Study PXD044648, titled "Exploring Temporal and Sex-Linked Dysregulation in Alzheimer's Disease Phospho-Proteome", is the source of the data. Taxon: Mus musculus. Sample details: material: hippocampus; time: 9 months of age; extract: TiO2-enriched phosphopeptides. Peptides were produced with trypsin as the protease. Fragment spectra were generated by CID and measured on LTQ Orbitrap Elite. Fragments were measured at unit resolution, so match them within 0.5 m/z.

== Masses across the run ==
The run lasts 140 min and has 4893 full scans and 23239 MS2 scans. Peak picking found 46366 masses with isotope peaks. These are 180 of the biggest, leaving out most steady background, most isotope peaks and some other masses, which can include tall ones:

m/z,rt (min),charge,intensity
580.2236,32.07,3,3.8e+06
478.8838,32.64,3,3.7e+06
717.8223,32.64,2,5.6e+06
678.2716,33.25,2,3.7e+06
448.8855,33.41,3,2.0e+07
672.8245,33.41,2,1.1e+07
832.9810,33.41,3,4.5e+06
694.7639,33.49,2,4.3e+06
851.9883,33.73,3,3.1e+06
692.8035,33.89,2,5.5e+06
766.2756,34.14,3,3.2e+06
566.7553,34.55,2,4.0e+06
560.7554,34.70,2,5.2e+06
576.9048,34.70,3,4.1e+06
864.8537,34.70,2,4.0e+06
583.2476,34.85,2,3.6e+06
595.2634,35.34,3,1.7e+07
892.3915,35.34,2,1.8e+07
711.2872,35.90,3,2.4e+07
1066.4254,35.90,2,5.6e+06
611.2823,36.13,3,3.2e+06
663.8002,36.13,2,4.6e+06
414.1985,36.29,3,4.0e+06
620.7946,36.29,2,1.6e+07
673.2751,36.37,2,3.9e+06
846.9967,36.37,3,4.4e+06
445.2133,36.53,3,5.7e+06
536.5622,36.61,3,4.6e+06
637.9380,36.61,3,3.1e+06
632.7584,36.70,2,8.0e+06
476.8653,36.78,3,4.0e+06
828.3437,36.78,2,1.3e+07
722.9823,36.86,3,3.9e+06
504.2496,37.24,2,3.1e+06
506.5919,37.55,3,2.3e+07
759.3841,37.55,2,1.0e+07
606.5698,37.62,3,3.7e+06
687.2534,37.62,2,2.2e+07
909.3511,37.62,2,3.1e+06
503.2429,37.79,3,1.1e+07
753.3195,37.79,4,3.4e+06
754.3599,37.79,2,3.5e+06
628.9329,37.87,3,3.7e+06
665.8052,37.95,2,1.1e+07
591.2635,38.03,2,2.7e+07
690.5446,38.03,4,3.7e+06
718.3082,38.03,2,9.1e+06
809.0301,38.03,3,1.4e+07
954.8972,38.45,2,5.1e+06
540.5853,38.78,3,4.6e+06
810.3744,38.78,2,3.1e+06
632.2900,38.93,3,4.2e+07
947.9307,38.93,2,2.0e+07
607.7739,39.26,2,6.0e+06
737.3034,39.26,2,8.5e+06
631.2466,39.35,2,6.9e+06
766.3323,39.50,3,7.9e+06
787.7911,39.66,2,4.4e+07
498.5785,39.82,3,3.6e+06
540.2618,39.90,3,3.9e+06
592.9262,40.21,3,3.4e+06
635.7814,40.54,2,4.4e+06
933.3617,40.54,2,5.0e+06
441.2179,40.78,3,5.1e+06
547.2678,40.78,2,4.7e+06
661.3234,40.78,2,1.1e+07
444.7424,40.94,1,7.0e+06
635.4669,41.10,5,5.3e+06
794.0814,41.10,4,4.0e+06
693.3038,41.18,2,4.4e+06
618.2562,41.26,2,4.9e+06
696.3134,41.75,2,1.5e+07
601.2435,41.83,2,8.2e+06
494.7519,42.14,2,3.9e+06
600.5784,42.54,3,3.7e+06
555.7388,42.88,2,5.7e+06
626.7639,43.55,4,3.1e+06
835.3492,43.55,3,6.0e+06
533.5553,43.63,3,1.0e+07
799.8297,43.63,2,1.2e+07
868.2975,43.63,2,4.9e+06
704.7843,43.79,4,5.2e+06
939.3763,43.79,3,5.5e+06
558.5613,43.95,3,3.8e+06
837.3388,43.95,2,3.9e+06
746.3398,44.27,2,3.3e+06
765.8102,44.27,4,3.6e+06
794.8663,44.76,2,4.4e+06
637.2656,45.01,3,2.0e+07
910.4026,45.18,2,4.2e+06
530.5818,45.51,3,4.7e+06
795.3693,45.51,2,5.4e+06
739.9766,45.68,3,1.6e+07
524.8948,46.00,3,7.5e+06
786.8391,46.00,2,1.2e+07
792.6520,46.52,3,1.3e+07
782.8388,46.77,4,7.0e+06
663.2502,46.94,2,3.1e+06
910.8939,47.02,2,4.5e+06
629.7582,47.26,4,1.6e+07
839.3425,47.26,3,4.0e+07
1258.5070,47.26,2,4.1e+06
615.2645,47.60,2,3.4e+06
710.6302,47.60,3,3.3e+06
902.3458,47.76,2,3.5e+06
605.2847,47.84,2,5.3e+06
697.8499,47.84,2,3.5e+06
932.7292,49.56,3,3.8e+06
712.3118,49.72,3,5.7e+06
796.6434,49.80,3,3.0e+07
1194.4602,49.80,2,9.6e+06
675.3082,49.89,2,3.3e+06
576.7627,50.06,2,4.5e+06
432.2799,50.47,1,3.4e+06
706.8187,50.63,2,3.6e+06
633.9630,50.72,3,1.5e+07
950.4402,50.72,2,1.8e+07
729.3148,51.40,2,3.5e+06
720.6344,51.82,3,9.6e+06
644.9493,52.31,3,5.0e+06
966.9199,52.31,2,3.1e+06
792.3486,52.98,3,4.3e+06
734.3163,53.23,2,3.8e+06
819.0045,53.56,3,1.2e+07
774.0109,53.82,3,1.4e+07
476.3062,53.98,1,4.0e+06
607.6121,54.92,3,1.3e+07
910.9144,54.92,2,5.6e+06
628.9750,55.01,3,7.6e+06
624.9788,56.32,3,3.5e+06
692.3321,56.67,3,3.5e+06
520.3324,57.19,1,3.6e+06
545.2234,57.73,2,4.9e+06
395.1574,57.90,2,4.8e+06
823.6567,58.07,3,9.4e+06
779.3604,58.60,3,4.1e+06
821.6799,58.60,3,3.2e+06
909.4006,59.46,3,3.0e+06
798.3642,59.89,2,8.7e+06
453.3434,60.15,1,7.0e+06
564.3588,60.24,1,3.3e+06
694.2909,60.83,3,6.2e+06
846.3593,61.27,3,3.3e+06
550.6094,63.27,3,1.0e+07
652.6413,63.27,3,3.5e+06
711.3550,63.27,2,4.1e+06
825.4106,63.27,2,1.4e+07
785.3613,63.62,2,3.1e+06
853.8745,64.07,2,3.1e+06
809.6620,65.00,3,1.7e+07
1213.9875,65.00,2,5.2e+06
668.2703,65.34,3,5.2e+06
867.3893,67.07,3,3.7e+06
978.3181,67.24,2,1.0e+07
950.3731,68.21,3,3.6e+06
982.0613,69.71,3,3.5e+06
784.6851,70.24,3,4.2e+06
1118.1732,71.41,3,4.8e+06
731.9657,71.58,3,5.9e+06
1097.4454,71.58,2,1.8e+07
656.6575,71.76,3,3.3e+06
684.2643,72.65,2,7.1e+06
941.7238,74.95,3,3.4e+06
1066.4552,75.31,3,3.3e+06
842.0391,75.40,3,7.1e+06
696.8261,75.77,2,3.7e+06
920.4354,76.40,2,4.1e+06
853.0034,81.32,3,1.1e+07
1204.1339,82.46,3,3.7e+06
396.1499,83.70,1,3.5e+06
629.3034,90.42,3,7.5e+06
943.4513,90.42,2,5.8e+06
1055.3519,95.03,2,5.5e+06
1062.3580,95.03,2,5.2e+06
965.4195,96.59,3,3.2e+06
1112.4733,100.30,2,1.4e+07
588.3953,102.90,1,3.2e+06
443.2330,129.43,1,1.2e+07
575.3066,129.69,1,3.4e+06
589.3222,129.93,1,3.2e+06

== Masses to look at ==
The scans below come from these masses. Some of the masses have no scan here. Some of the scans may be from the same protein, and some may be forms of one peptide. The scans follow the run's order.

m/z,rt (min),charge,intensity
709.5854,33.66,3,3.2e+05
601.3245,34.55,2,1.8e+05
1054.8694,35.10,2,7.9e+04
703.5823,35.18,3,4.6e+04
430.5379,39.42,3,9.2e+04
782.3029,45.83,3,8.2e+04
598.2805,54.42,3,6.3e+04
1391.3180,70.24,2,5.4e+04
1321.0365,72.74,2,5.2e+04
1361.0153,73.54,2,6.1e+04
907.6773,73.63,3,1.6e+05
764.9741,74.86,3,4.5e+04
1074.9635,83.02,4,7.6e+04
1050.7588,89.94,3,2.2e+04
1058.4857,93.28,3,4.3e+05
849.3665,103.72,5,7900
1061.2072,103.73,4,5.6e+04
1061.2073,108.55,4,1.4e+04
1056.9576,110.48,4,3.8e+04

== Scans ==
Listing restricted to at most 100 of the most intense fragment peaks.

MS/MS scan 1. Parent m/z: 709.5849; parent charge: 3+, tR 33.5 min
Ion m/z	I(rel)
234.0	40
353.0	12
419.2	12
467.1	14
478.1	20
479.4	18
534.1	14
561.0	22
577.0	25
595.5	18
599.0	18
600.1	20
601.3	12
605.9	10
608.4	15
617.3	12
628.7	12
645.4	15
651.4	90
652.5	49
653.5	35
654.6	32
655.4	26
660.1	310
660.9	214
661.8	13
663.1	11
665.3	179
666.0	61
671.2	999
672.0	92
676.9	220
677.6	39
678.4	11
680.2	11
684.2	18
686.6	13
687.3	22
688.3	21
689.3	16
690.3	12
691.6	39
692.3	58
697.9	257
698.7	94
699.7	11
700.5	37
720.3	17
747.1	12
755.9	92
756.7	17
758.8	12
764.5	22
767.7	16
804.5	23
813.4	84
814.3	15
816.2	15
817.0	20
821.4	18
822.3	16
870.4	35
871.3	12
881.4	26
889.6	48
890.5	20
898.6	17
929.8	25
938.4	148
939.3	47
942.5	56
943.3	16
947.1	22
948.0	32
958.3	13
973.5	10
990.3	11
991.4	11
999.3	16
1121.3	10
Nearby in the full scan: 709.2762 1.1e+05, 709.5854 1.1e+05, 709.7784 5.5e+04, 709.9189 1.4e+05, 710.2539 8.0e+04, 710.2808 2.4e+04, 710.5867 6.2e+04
Peptide call: QN[Deamidated]GSNDS[Phospho]DRYSDNDEDSK
Probability correct: 75%
Alternative assignments: Q[Deamidated]NGSNDS[Phospho]DRYSDNDEDSK 10%
Protein: Lamina-associated polypeptide 2, isoforms beta/delta/epsilon/gamma (Tmpo, Q61029)
Assigned peaks (best match):
234.0	y2+
561.0	b10-H3PO4++
600.1	b6-NH3+
676.9	precursor-H3PO4+++
755.9	y12++
764.5	y13-H3PO4++
813.4	y13++
870.4	y14++
938.4	b16-H2O++

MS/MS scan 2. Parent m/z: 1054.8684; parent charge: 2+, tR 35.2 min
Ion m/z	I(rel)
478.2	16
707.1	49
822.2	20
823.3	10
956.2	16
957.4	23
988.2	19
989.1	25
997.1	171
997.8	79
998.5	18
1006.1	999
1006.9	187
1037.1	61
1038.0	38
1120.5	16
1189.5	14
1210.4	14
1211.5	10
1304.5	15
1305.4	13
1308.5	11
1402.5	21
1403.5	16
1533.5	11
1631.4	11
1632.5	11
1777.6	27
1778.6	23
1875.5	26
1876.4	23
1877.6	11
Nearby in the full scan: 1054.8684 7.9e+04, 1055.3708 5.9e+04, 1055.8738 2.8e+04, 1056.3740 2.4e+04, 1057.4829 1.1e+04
Peptide call: [Gln->pyro-Glu]-QNGSNDSDRYS[Phospho]DNDEDSK
Probability correct: 90%
Protein: Lamina-associated polypeptide 2, isoforms beta/delta/epsilon/gamma (Tmpo, Q61029)
Assigned peaks:
478.2	y4+
707.1	y6+
822.2	y7+
823.3	y7+ 13C
957.4	b9+
989.1	y8+
1006.1	precursor-H3PO4++
1120.5	b10+
1189.5	b11-H3PO4+
1210.4	y10-H3PO4+
1211.5	y10-H3PO4+ 13C
1304.5	b12-H3PO4+
1305.4	b12-H3PO4+ 13C
1402.5	b12+
1403.5	b12+ 13C
1533.5	b14-H3PO4+
1631.4	b14+
1632.5	b14+ 13C
1777.6	b16-H3PO4+
1778.6	b16-H3PO4+ 13C
1875.5	b16+
1876.4	b16+ 13C

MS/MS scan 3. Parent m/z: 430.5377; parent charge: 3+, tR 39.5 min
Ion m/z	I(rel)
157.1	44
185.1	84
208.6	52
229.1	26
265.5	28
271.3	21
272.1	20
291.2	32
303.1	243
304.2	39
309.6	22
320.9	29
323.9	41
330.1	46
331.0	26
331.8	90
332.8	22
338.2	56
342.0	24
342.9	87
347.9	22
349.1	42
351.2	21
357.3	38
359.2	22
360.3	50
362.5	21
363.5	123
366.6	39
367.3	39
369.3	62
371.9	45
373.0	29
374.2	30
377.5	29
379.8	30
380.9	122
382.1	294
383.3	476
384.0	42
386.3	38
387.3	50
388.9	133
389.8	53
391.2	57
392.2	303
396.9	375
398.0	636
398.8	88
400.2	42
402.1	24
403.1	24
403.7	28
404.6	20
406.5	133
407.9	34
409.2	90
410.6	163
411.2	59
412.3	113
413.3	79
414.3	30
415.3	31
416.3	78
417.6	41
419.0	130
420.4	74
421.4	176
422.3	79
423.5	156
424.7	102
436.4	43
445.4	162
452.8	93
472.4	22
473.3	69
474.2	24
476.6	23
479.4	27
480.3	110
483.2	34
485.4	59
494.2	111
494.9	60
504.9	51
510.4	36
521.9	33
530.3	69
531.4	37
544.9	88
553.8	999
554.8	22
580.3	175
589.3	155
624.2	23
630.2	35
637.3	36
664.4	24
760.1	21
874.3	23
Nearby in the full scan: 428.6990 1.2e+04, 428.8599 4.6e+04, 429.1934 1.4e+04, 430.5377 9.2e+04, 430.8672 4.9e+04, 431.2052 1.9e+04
Peptide call: TVHTS[Phospho]PGGGLGAR
Probability correct: 85%
Alternative assignments: TVHT[Phospho]SPGGGLGAR 10%
Protein: Phospholipid phosphatase-related protein type 4 (Plppr4, Q7TME0)
Assigned peaks (best match):
303.1	y3+
331.8	b7-H3PO4++
338.2	b3+
342.9	y8++
360.3	b8-H3PO4++
380.9	b7++
388.9	b9-H3PO4++
396.9	y12+++
398.0	precursor-H3PO4+++
409.2	b8++
416.3	y4+
421.4	b4-H2O+
445.4	b10-H3PO4++
473.3	y5+
474.2	y5+ 13C
494.2	b10++
530.3	y6+
874.3	b9+

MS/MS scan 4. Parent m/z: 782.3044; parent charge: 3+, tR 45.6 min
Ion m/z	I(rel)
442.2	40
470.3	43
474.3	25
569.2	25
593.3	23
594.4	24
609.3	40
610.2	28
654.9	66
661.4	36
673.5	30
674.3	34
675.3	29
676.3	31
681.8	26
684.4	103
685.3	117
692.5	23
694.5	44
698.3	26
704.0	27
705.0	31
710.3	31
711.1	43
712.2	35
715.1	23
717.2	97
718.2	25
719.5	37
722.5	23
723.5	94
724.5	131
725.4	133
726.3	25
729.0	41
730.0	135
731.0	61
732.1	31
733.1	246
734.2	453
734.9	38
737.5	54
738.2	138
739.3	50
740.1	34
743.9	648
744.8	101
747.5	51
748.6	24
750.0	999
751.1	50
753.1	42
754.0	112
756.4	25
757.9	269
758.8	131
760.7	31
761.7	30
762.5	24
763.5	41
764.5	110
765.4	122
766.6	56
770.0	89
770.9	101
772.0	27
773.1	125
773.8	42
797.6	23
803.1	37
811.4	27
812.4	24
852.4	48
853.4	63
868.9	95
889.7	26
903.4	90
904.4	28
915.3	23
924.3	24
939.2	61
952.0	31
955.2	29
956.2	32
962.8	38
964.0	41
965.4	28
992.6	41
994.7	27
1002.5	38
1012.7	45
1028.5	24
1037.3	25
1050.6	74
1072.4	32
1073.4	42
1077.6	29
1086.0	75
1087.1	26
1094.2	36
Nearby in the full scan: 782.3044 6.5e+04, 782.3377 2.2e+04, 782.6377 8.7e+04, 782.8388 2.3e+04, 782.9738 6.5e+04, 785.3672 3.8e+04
Peptide call: RASYDSVEDSS[Phospho]ESENS[Phospho]PVAR
Probability correct: 35%
Alternative assignments: RASYDSVEDS[Phospho]SESENS[Phospho]PVAR 25%; RASYDS[Phospho]VEDSSESENS[Phospho]PVAR 25%; RAS[Phospho]YDSVEDSSESENS[Phospho]PVAR 5%
Protein: Protein piccolo (Pclo, Q9QYX7)
Assigned peaks (best match):
442.2	y4+
593.3	b5+
723.5	y6+
738.2	b13-H2O++
750.0	precursor-H3PO4+++
852.4	y7+
868.9	b15++
903.4	b16-H3PO4++

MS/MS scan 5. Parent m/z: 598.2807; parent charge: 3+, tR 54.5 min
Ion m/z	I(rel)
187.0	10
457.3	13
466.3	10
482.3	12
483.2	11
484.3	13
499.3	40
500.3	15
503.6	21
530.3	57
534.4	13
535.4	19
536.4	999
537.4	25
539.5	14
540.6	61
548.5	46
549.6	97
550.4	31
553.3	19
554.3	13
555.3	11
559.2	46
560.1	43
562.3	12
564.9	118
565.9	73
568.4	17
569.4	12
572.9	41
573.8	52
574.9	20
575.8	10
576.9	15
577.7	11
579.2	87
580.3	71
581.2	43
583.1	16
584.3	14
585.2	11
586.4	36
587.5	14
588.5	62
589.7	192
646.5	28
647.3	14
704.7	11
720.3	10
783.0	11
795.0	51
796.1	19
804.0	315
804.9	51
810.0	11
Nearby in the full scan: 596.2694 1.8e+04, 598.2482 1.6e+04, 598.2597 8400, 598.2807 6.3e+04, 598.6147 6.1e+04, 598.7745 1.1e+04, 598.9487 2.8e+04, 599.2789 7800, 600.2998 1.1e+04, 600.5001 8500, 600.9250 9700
Peptide call: ADPTVQLAPS[Phospho]PPKS[Phospho]PK
Probability correct: 90%
Protein: Protein piccolo (Pclo, Q9QYX7)
Assigned peaks:
499.3	y8++
536.4	y14+++
579.2	b11++ or b12-H3PO4++
795.0	y14-H2O++
804.0	y14++

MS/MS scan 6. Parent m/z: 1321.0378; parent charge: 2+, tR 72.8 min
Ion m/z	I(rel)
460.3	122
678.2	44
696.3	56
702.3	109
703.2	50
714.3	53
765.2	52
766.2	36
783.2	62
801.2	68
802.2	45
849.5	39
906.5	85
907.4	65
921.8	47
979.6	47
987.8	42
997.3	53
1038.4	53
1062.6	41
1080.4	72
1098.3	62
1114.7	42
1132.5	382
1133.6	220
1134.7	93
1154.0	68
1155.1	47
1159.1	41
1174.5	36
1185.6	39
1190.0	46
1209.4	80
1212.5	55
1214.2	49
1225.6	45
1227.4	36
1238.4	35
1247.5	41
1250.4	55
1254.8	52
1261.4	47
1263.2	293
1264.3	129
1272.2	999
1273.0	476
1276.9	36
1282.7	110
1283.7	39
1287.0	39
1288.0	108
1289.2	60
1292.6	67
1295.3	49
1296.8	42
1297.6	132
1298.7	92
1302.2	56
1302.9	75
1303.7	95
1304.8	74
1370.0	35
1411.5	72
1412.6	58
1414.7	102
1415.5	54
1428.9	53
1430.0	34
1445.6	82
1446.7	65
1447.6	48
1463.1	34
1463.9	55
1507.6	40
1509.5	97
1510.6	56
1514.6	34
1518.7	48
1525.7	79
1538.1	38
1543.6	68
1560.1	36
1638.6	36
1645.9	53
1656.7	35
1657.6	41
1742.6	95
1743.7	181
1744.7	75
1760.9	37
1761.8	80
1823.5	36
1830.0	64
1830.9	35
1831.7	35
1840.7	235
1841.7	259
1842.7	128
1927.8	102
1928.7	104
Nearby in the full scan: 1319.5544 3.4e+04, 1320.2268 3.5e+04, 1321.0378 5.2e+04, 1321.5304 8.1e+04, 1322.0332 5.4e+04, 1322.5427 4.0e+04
Peptide call: SSC[Carbamidomethyl]SEYSPSIES[Phospho]DPEGFEISPEK
Probability correct: 90%
Protein: Protein piccolo (Pclo, Q9QYX7)
Assigned peaks:
460.3	y4+
696.3	b6-H2O+
702.3	y6+
703.2	y6+ 13C
714.3	b6+
783.2	b7-H2O+
801.2	b7+
802.2	b7+ 13C
849.5	y7+
906.5	y8+
1080.4	b10-H2O+
1098.3	b10+
1132.5	y10+
1133.6	y10+ 13C
1154.0	y20++
1209.4	b11-H2O+
1227.4	b11+
1247.5	y11+
1272.2	precursor-H3PO4++
1411.5	b13-H3PO4+
1412.6	b13-H3PO4+ 13C
1414.7	y12+
1445.6	y13-H3PO4+
1446.7	y13-H3PO4+ 13C
1509.5	b13+
1510.6	b13+ 13C
1543.6	y13+
1638.6	y14-H2O+
1645.9	y15-H3PO4+
1656.7	y14+
1657.6	y14+ 13C
1743.7	y15+
1744.7	y15+ 13C
1840.7	y16+
1927.8	y17+
1928.7	y17+ 13C

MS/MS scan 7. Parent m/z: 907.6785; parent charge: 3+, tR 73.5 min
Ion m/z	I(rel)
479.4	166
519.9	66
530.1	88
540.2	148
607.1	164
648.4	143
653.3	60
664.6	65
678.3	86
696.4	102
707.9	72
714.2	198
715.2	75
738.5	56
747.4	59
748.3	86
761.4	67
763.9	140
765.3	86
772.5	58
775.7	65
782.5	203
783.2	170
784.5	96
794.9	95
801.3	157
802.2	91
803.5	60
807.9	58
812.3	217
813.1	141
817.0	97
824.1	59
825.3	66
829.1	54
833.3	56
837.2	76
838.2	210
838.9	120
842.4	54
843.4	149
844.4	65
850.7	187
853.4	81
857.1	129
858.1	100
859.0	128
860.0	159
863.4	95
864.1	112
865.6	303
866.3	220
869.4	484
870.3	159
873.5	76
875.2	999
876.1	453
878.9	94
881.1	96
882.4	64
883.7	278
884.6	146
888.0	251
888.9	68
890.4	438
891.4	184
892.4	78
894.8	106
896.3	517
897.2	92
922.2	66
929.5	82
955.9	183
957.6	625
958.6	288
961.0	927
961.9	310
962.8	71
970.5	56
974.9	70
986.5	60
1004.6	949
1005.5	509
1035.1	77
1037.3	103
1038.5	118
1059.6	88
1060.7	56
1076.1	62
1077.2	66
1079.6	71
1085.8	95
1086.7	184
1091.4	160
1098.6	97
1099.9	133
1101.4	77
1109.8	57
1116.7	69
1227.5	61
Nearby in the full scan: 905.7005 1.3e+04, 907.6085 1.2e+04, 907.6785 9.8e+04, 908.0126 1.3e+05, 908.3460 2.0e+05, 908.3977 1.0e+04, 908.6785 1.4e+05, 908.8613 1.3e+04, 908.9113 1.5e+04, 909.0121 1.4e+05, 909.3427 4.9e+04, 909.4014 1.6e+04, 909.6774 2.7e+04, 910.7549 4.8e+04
Compared with scan 6, the neutral mass is about 79.95 Da heavier. Shared peaks include that scan's b6+, b7+ and b11+. Shifted by that mass: scan 6's y4+ to 540.2, y7+ to 929.5, y8+ to 986.5.
Peptide call: SSC[Carbamidomethyl]SEYSPSIES[Phospho]DPEGFEIS[Phospho]PEK
Probability correct: 90%
Alternative assignments: SSC[Carbamidomethyl]SEYSPS[Phospho]IESDPEGFEIS[Phospho]PEK 10%
Protein: Protein piccolo (Pclo, Q9QYX7)
Assigned peaks (best match):
540.2	y4+
653.3	y5+
714.2	b6+
715.2	b6+ 13C
765.3	y6-NH3+
783.2	b7-H2O+
801.3	b7+
802.2	b7+ 13C
812.3	y13++
875.2	precursor-H3PO4+++
929.5	y7+
961.0	y16++
970.5	b17++
986.5	y8+
1004.6	y17++
1035.1	b18++
1091.4	b19++
1227.5	b11+

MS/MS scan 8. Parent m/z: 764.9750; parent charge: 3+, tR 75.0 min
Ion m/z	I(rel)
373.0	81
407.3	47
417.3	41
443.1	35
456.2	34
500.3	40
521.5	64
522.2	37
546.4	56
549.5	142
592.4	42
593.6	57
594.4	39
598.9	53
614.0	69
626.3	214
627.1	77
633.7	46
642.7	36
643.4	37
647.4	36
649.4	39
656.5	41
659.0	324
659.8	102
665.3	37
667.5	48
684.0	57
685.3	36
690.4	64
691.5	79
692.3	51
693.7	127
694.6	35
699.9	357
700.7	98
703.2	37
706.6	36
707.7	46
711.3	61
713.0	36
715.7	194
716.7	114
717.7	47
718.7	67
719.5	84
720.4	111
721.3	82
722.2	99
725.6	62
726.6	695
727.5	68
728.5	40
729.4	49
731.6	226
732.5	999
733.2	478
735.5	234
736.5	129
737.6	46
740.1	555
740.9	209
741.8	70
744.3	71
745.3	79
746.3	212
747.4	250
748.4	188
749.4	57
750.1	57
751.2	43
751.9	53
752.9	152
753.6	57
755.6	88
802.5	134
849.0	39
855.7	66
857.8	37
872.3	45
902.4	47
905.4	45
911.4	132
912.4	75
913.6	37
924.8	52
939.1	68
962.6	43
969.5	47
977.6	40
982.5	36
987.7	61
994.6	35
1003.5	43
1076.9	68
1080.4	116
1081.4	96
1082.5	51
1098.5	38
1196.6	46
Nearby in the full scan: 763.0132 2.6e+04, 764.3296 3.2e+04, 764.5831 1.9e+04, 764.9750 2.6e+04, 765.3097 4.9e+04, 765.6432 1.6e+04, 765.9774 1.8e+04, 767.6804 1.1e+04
Peptide call: unknown

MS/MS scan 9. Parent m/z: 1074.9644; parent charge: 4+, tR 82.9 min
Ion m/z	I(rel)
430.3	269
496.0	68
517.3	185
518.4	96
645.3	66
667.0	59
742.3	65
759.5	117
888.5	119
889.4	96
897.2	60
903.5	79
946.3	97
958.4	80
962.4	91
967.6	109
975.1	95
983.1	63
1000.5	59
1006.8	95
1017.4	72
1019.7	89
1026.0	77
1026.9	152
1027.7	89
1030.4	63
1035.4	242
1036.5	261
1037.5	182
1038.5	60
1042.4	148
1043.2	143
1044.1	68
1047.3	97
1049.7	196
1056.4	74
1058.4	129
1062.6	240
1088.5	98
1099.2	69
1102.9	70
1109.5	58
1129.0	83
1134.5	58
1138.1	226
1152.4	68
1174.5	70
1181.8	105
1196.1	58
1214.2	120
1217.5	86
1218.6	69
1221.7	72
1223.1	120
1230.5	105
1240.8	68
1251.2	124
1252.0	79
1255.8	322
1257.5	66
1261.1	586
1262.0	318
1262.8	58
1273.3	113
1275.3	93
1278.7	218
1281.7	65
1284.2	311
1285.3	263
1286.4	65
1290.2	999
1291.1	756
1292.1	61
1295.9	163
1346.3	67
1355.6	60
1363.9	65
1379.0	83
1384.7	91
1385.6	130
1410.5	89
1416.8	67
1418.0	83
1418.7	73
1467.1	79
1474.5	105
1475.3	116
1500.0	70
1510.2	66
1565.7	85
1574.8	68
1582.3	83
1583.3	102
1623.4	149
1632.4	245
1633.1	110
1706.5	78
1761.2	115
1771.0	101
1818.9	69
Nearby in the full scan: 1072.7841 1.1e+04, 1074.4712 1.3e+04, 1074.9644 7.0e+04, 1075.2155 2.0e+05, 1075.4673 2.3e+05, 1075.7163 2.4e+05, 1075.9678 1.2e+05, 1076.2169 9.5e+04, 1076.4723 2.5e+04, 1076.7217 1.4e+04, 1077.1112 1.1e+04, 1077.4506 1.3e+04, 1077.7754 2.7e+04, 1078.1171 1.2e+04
Peptide call: KQQQQQQQQQQQEQQHSSFEDELS[Phospho]EVFENQSPDAK
Probability correct: 55%
Alternative assignments: KQQQQQQQQQQQEQQHSS[Phospho]FEDELSEVFENQSPDAK 30%; KQQQQQQQQQQQEQQHS[Phospho]SFEDELSEVFENQSPDAK 15%
Protein: Chromogranin-A (Chga, P26339)
Assigned peaks (best match):
430.3	y4+
517.3	y5+
645.3	y6+
667.0	y12-H3PO4++
742.3	y7-NH3+
759.5	y7+
888.5	y8+
962.4	b15++
1017.4	y9-H2O+
1030.4	b16++
1035.4	y9+
1088.5	b26+++
1134.5	y10+
1255.8	b20++
1261.1	b30+++
1281.7	b10+
1290.2	b31+++
1574.8	y14-H3PO4+
1582.3	b25++
1818.9	y16-H3PO4+

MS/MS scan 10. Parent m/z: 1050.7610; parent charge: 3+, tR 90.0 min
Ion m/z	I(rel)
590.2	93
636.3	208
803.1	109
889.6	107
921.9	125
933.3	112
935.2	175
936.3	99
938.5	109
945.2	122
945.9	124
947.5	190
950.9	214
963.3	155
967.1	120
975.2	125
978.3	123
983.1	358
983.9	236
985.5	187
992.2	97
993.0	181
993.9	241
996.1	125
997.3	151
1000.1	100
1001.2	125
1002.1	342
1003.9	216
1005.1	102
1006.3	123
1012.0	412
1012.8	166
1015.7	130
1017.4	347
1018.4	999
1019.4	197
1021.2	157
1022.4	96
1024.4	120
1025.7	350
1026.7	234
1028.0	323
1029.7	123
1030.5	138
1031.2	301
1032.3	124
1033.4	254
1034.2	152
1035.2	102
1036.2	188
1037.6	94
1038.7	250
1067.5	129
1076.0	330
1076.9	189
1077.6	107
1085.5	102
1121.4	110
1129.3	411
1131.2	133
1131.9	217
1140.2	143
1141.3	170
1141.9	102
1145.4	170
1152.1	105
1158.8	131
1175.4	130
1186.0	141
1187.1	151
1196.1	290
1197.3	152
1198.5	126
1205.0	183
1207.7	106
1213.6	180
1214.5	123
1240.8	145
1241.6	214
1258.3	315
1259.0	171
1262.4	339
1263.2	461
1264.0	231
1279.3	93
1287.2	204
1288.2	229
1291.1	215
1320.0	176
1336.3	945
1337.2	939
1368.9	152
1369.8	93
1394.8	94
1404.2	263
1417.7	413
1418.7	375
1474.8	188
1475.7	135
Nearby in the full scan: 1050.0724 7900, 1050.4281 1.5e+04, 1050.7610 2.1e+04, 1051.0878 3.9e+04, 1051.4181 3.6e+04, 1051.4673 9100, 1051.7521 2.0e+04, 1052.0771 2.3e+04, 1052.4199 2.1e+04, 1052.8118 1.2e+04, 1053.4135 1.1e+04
Peptide call: TTLYFDEEPELEMESLTDS[Phospho]PEDRS[Phospho]R isolated at M+1
Probability correct: 35%
Alternative assignments: TTLYFDEEPELEMES[Phospho]LTDS[Phospho]PEDRSR isolated at M+1 25%; TTLYFDEEPELEMESLT[Phospho]DS[Phospho]PEDRSR isolated at M+1 10%; TTLYFDEEPELEMES[Phospho]LTDSPEDRS[Phospho]R isolated at M+1 5%
Protein: Protein piccolo (Pclo, Q9QYX7), if the peptide is right
Assigned peaks (best match):
983.1	y23+++
1006.3	y7+
1076.0	y17++
1121.4	y8+
1262.4	y20++
1336.3	y21++
1417.7	y22++

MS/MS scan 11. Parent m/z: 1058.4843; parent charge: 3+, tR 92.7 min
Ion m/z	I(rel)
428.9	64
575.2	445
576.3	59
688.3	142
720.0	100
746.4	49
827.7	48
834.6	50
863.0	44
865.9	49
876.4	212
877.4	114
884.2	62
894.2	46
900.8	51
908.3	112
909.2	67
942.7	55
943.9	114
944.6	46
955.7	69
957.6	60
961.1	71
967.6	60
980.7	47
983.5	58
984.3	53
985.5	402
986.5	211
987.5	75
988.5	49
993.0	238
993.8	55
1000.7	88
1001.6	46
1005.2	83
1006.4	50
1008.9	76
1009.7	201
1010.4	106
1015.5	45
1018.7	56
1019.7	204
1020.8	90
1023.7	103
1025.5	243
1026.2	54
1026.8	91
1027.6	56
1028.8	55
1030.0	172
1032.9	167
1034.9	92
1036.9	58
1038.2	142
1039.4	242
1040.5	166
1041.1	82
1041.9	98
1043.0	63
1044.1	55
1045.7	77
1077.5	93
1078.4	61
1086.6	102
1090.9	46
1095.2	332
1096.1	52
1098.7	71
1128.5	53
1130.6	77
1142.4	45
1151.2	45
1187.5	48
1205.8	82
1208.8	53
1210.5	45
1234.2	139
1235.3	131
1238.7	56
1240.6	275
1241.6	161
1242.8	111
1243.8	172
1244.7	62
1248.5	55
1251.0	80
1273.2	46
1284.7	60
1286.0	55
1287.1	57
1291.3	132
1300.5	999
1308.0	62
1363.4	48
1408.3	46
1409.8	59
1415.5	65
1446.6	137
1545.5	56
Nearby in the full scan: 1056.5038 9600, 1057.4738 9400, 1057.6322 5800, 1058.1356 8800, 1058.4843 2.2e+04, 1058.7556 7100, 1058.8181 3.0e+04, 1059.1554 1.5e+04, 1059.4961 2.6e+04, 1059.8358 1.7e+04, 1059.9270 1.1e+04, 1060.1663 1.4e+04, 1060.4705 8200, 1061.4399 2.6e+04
Peptide call: S[Phospho]PQGLSDTGYSSDGISGSLGEIPSLIPSDEK
Probability correct: 55%
Alternative assignments: SPQGLS[Phospho]DTGYSSDGISGSLGEIPSLIPSDEK 10%; SPQGLSDTGYS[Phospho]SDGISGSLGEIPSLIPSDEK 10%; SPQGLSDTGYSS[Phospho]DGISGSLGEIPSLIPSDEK 5%
Protein: Protein piccolo (Pclo, Q9QYX7), if the peptide is right
Assigned peaks (best match):
575.2	y5+
576.3	y5+ 13C
688.3	y6+
957.6	y19++
985.5	y9+
986.5	y9+ 13C
1095.2	b22++
1098.7	y10+
1243.8	b25++
1251.0	b26-H3PO4++
1284.7	y12+
1291.3	b26-H2O++
1300.5	b26++
1415.5	b14-NH3+
1545.5	b15+

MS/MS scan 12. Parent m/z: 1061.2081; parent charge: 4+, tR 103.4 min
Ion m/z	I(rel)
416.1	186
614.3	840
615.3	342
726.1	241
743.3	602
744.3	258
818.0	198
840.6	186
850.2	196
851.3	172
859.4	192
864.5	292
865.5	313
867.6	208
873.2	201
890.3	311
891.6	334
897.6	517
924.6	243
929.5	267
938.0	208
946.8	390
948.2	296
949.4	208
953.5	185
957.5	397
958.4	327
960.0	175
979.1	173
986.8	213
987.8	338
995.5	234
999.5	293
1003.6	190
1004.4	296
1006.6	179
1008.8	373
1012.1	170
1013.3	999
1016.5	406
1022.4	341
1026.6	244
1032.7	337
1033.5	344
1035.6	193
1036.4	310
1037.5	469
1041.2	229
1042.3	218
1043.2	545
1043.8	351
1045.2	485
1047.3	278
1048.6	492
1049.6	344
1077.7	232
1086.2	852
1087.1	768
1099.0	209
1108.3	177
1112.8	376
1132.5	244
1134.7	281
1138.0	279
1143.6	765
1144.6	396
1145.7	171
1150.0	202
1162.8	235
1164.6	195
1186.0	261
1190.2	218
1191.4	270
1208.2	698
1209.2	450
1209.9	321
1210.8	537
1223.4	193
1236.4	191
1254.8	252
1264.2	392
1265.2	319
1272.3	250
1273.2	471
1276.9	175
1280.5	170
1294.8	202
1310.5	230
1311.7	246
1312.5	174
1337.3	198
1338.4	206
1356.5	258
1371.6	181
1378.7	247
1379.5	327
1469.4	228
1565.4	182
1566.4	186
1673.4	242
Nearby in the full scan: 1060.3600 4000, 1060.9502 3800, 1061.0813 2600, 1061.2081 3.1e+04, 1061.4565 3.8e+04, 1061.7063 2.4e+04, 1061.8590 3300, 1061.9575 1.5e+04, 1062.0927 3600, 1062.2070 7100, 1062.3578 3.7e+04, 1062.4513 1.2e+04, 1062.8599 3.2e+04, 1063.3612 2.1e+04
Peptide call: DVAGASWGNVS[Phospho]GEEEEEEDGPAVLVEQLTDSAM[Oxidation]EPTGPSR isolated at M+1
Probability correct: 50%
Alternative assignments: DVAGAS[Phospho]WGNVSGEEEEEEDGPAVLVEQLTDSAM[Oxidation]EPTGPSR isolated at M+1 40%
Protein: Guanine nucleotide-binding protein-like 1 (Gnl1, P36916)
Assigned peaks (best match):
416.1	y4+
614.3	y6+
615.3	y6+ 13C
743.3	y7+
818.0	y15++
867.6	y16++
890.3	y8+
957.5	b10+
1026.6	b11-H3PO4+
1036.4	precursor-H3PO4++++
1048.6	y10+
1049.6	y10+ 13C
1086.2	y21++
1112.8	b21++
1143.6	y22++
1208.2	y23++
1254.8	b24++ or b25-H3PO4++
1310.5	b13+
1337.3	y25++

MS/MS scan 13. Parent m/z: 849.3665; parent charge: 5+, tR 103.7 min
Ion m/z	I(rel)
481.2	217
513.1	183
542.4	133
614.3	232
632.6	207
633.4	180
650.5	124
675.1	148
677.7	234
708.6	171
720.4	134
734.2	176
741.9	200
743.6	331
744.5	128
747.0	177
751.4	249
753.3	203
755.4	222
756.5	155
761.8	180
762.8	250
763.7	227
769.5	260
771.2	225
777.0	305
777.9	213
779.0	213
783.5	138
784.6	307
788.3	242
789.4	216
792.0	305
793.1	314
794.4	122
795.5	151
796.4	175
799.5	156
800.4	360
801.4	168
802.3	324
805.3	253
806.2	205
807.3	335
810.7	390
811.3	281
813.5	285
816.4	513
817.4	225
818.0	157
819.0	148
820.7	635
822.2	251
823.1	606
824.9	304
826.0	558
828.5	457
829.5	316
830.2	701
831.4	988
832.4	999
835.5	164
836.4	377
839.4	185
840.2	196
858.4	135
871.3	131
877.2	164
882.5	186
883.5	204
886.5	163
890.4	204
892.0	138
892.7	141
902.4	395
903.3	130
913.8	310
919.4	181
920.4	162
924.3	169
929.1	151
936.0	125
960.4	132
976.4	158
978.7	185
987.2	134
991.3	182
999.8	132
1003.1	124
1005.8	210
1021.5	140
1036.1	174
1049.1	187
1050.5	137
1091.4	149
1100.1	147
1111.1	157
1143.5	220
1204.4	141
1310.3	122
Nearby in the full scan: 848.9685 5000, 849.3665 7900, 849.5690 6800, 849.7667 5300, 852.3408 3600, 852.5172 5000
Peptide call: DVAGAS[Phospho]WGNVSGEEEEEEDGPAVLVEQLTDSAM[Oxidation]EPTGPSR isolated at M+2
Probability correct: 30%
Alternative assignments: DVAGASWGNVS[Phospho]GEEEEEEDGPAVLVEQLTDSAM[Oxidation]EPTGPSR isolated at M+2 15%
Protein: Guanine nucleotide-binding protein-like 1 (Gnl1, P36916), if the peptide is right
Assigned peaks (best match):
614.3	y6+
743.6	y7+
744.5	y7+ 13C
890.4	y8+
1143.5	y22++

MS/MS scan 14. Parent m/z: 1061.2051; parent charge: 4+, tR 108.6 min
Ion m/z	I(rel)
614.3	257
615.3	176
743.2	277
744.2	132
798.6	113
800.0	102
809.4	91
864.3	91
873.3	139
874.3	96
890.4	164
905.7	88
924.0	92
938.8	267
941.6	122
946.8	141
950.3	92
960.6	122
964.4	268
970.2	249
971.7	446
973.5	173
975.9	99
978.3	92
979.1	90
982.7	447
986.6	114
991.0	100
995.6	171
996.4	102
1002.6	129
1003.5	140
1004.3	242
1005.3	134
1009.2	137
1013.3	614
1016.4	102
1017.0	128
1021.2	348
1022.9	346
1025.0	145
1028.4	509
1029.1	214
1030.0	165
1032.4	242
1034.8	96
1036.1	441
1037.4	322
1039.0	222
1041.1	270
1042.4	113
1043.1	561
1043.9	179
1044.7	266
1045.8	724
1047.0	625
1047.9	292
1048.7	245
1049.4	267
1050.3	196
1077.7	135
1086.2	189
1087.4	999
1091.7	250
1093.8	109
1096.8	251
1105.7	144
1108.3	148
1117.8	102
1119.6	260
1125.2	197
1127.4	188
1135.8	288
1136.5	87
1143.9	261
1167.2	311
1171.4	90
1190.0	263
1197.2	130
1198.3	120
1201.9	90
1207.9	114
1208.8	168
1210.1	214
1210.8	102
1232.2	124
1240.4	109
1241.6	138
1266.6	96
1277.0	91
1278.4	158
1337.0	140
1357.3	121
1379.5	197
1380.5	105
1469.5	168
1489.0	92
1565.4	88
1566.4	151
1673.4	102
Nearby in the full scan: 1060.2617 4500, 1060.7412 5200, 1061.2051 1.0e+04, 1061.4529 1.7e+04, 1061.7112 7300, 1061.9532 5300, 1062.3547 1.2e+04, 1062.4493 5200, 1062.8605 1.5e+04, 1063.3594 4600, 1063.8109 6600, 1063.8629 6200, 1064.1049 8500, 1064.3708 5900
Peptide call: no peptide assigned

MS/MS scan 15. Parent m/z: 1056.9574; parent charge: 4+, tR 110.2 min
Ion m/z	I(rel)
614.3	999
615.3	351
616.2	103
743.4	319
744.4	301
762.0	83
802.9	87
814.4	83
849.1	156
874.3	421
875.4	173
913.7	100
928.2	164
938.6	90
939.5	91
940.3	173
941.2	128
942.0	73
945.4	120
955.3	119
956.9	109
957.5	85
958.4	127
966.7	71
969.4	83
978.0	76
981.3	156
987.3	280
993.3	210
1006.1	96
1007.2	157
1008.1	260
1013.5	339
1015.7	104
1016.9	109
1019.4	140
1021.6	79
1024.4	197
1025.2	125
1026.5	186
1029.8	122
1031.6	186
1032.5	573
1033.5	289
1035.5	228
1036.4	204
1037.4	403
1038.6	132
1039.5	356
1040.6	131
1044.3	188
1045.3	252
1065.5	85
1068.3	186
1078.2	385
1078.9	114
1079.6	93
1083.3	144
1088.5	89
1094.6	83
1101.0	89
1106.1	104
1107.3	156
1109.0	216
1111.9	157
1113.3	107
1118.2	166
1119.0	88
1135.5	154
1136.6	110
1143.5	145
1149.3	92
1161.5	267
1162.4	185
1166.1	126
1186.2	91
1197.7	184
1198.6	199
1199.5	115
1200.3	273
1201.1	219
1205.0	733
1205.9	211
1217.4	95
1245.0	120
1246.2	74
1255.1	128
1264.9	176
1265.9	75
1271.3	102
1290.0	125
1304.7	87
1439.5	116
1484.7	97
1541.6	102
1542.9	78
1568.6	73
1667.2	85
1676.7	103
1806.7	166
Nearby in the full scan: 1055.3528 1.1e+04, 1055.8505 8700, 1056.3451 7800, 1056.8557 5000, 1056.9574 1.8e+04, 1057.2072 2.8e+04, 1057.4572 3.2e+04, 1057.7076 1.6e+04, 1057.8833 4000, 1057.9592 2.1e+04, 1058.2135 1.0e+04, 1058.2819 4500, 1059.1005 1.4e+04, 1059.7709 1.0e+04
Peptide call: DVAGAS[Phospho]WGNVSGEEEEEEDGPAVLVEQLTDSAMEPTGPSR
Probability correct: 65%
Alternative assignments: DVAGASWGNVS[Phospho]GEEEEEEDGPAVLVEQLTDSAMEPTGPSR 25%
Protein: Guanine nucleotide-binding protein-like 1 (Gnl1, P36916)
Assigned peaks (best match):
614.3	y6+
615.3	y6+ 13C
743.4	y7+
874.3	y8+
875.4	y8+ 13C
939.5	b10-H3PO4+
945.4	y9+
1015.7	b20-H3PO4++
1019.4	b10-H2O+
1026.5	b11-H3PO4+
1037.4	b10+
1038.6	b10+ 13C
1078.2	y21++
1113.3	b21++
1135.5	y22++
1149.3	b23-H3PO4++
1200.3	y23++
1264.9	y24++
1439.5	b14+
1568.6	b15+

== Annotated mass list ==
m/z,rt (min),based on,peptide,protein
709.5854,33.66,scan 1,QN[Deamidated]GSNDS[Phospho]DRYSDNDEDSK (uncertain),Tmpo
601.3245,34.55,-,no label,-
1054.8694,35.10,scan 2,[Gln->pyro-Glu]-QNGSNDSDRYS[Phospho]DNDEDSK,Tmpo
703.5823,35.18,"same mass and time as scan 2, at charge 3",[Gln->pyro-Glu]-QNGSNDSDRYS[Phospho]DNDEDSK,Tmpo
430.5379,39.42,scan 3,TVHTS[Phospho]PGGGLGAR (site uncertain),Plppr4
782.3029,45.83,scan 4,RASYDSVEDSS[Phospho]ESENS[Phospho]PVAR (site uncertain),Pclo
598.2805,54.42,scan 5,ADPTVQLAPS[Phospho]PPKS[Phospho]PK,Pclo
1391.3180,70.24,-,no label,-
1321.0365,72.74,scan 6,SSC[Carbamidomethyl]SEYSPSIES[Phospho]DPEGFEISPEK,Pclo
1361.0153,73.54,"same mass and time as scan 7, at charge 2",SSC[Carbamidomethyl]SEYSPSIES[Phospho]DPEGFEIS[Phospho]PEK (site uncertain),Pclo
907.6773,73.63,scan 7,SSC[Carbamidomethyl]SEYSPSIES[Phospho]DPEGFEIS[Phospho]PEK (site uncertain),Pclo
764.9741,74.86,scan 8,no label,-
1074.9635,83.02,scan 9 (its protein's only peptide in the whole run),KQQQQQQQQQQQEQQHSSFEDELS[Phospho]EVFENQSPDAK (site uncertain),Chga (rests on one peptide)
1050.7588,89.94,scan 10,TTLYFDEEPELEMESLTDS[Phospho]PEDRS[Phospho]R isolated at M+1 (only a guess),"Pclo, if the peptide is right"
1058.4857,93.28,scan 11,S[Phospho]PQGLSDTGYSSDGISGSLGEIPSLIPSDEK (uncertain),"Pclo, if the peptide is right"
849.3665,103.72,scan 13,DVAGAS[Phospho]WGNVSGEEEEEEDGPAVLVEQLTDSAM[Oxidation]EPTGPSR isolated at M+2 (only a guess),"Gnl1, if the peptide is right"
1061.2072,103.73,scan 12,DVAGASWGNVS[Phospho]GEEEEEEDGPAVLVEQLTDSAM[Oxidation]EPTGPSR isolated at M+1 (site uncertain),Gnl1
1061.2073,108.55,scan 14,no label,-
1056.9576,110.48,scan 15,DVAGAS[Phospho]WGNVSGEEEEEEDGPAVLVEQLTDSAMEPTGPSR (site uncertain),Gnl1

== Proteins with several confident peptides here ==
- Scans 4, 5, 6 and 7: 3 peptides of Protein piccolo (Pclo, Q9QYX7). These scans cover residues 1442-1461, 1789-1811 and 3536-3551 of its 5068 residues. Scans 10 and 11 may belong here too.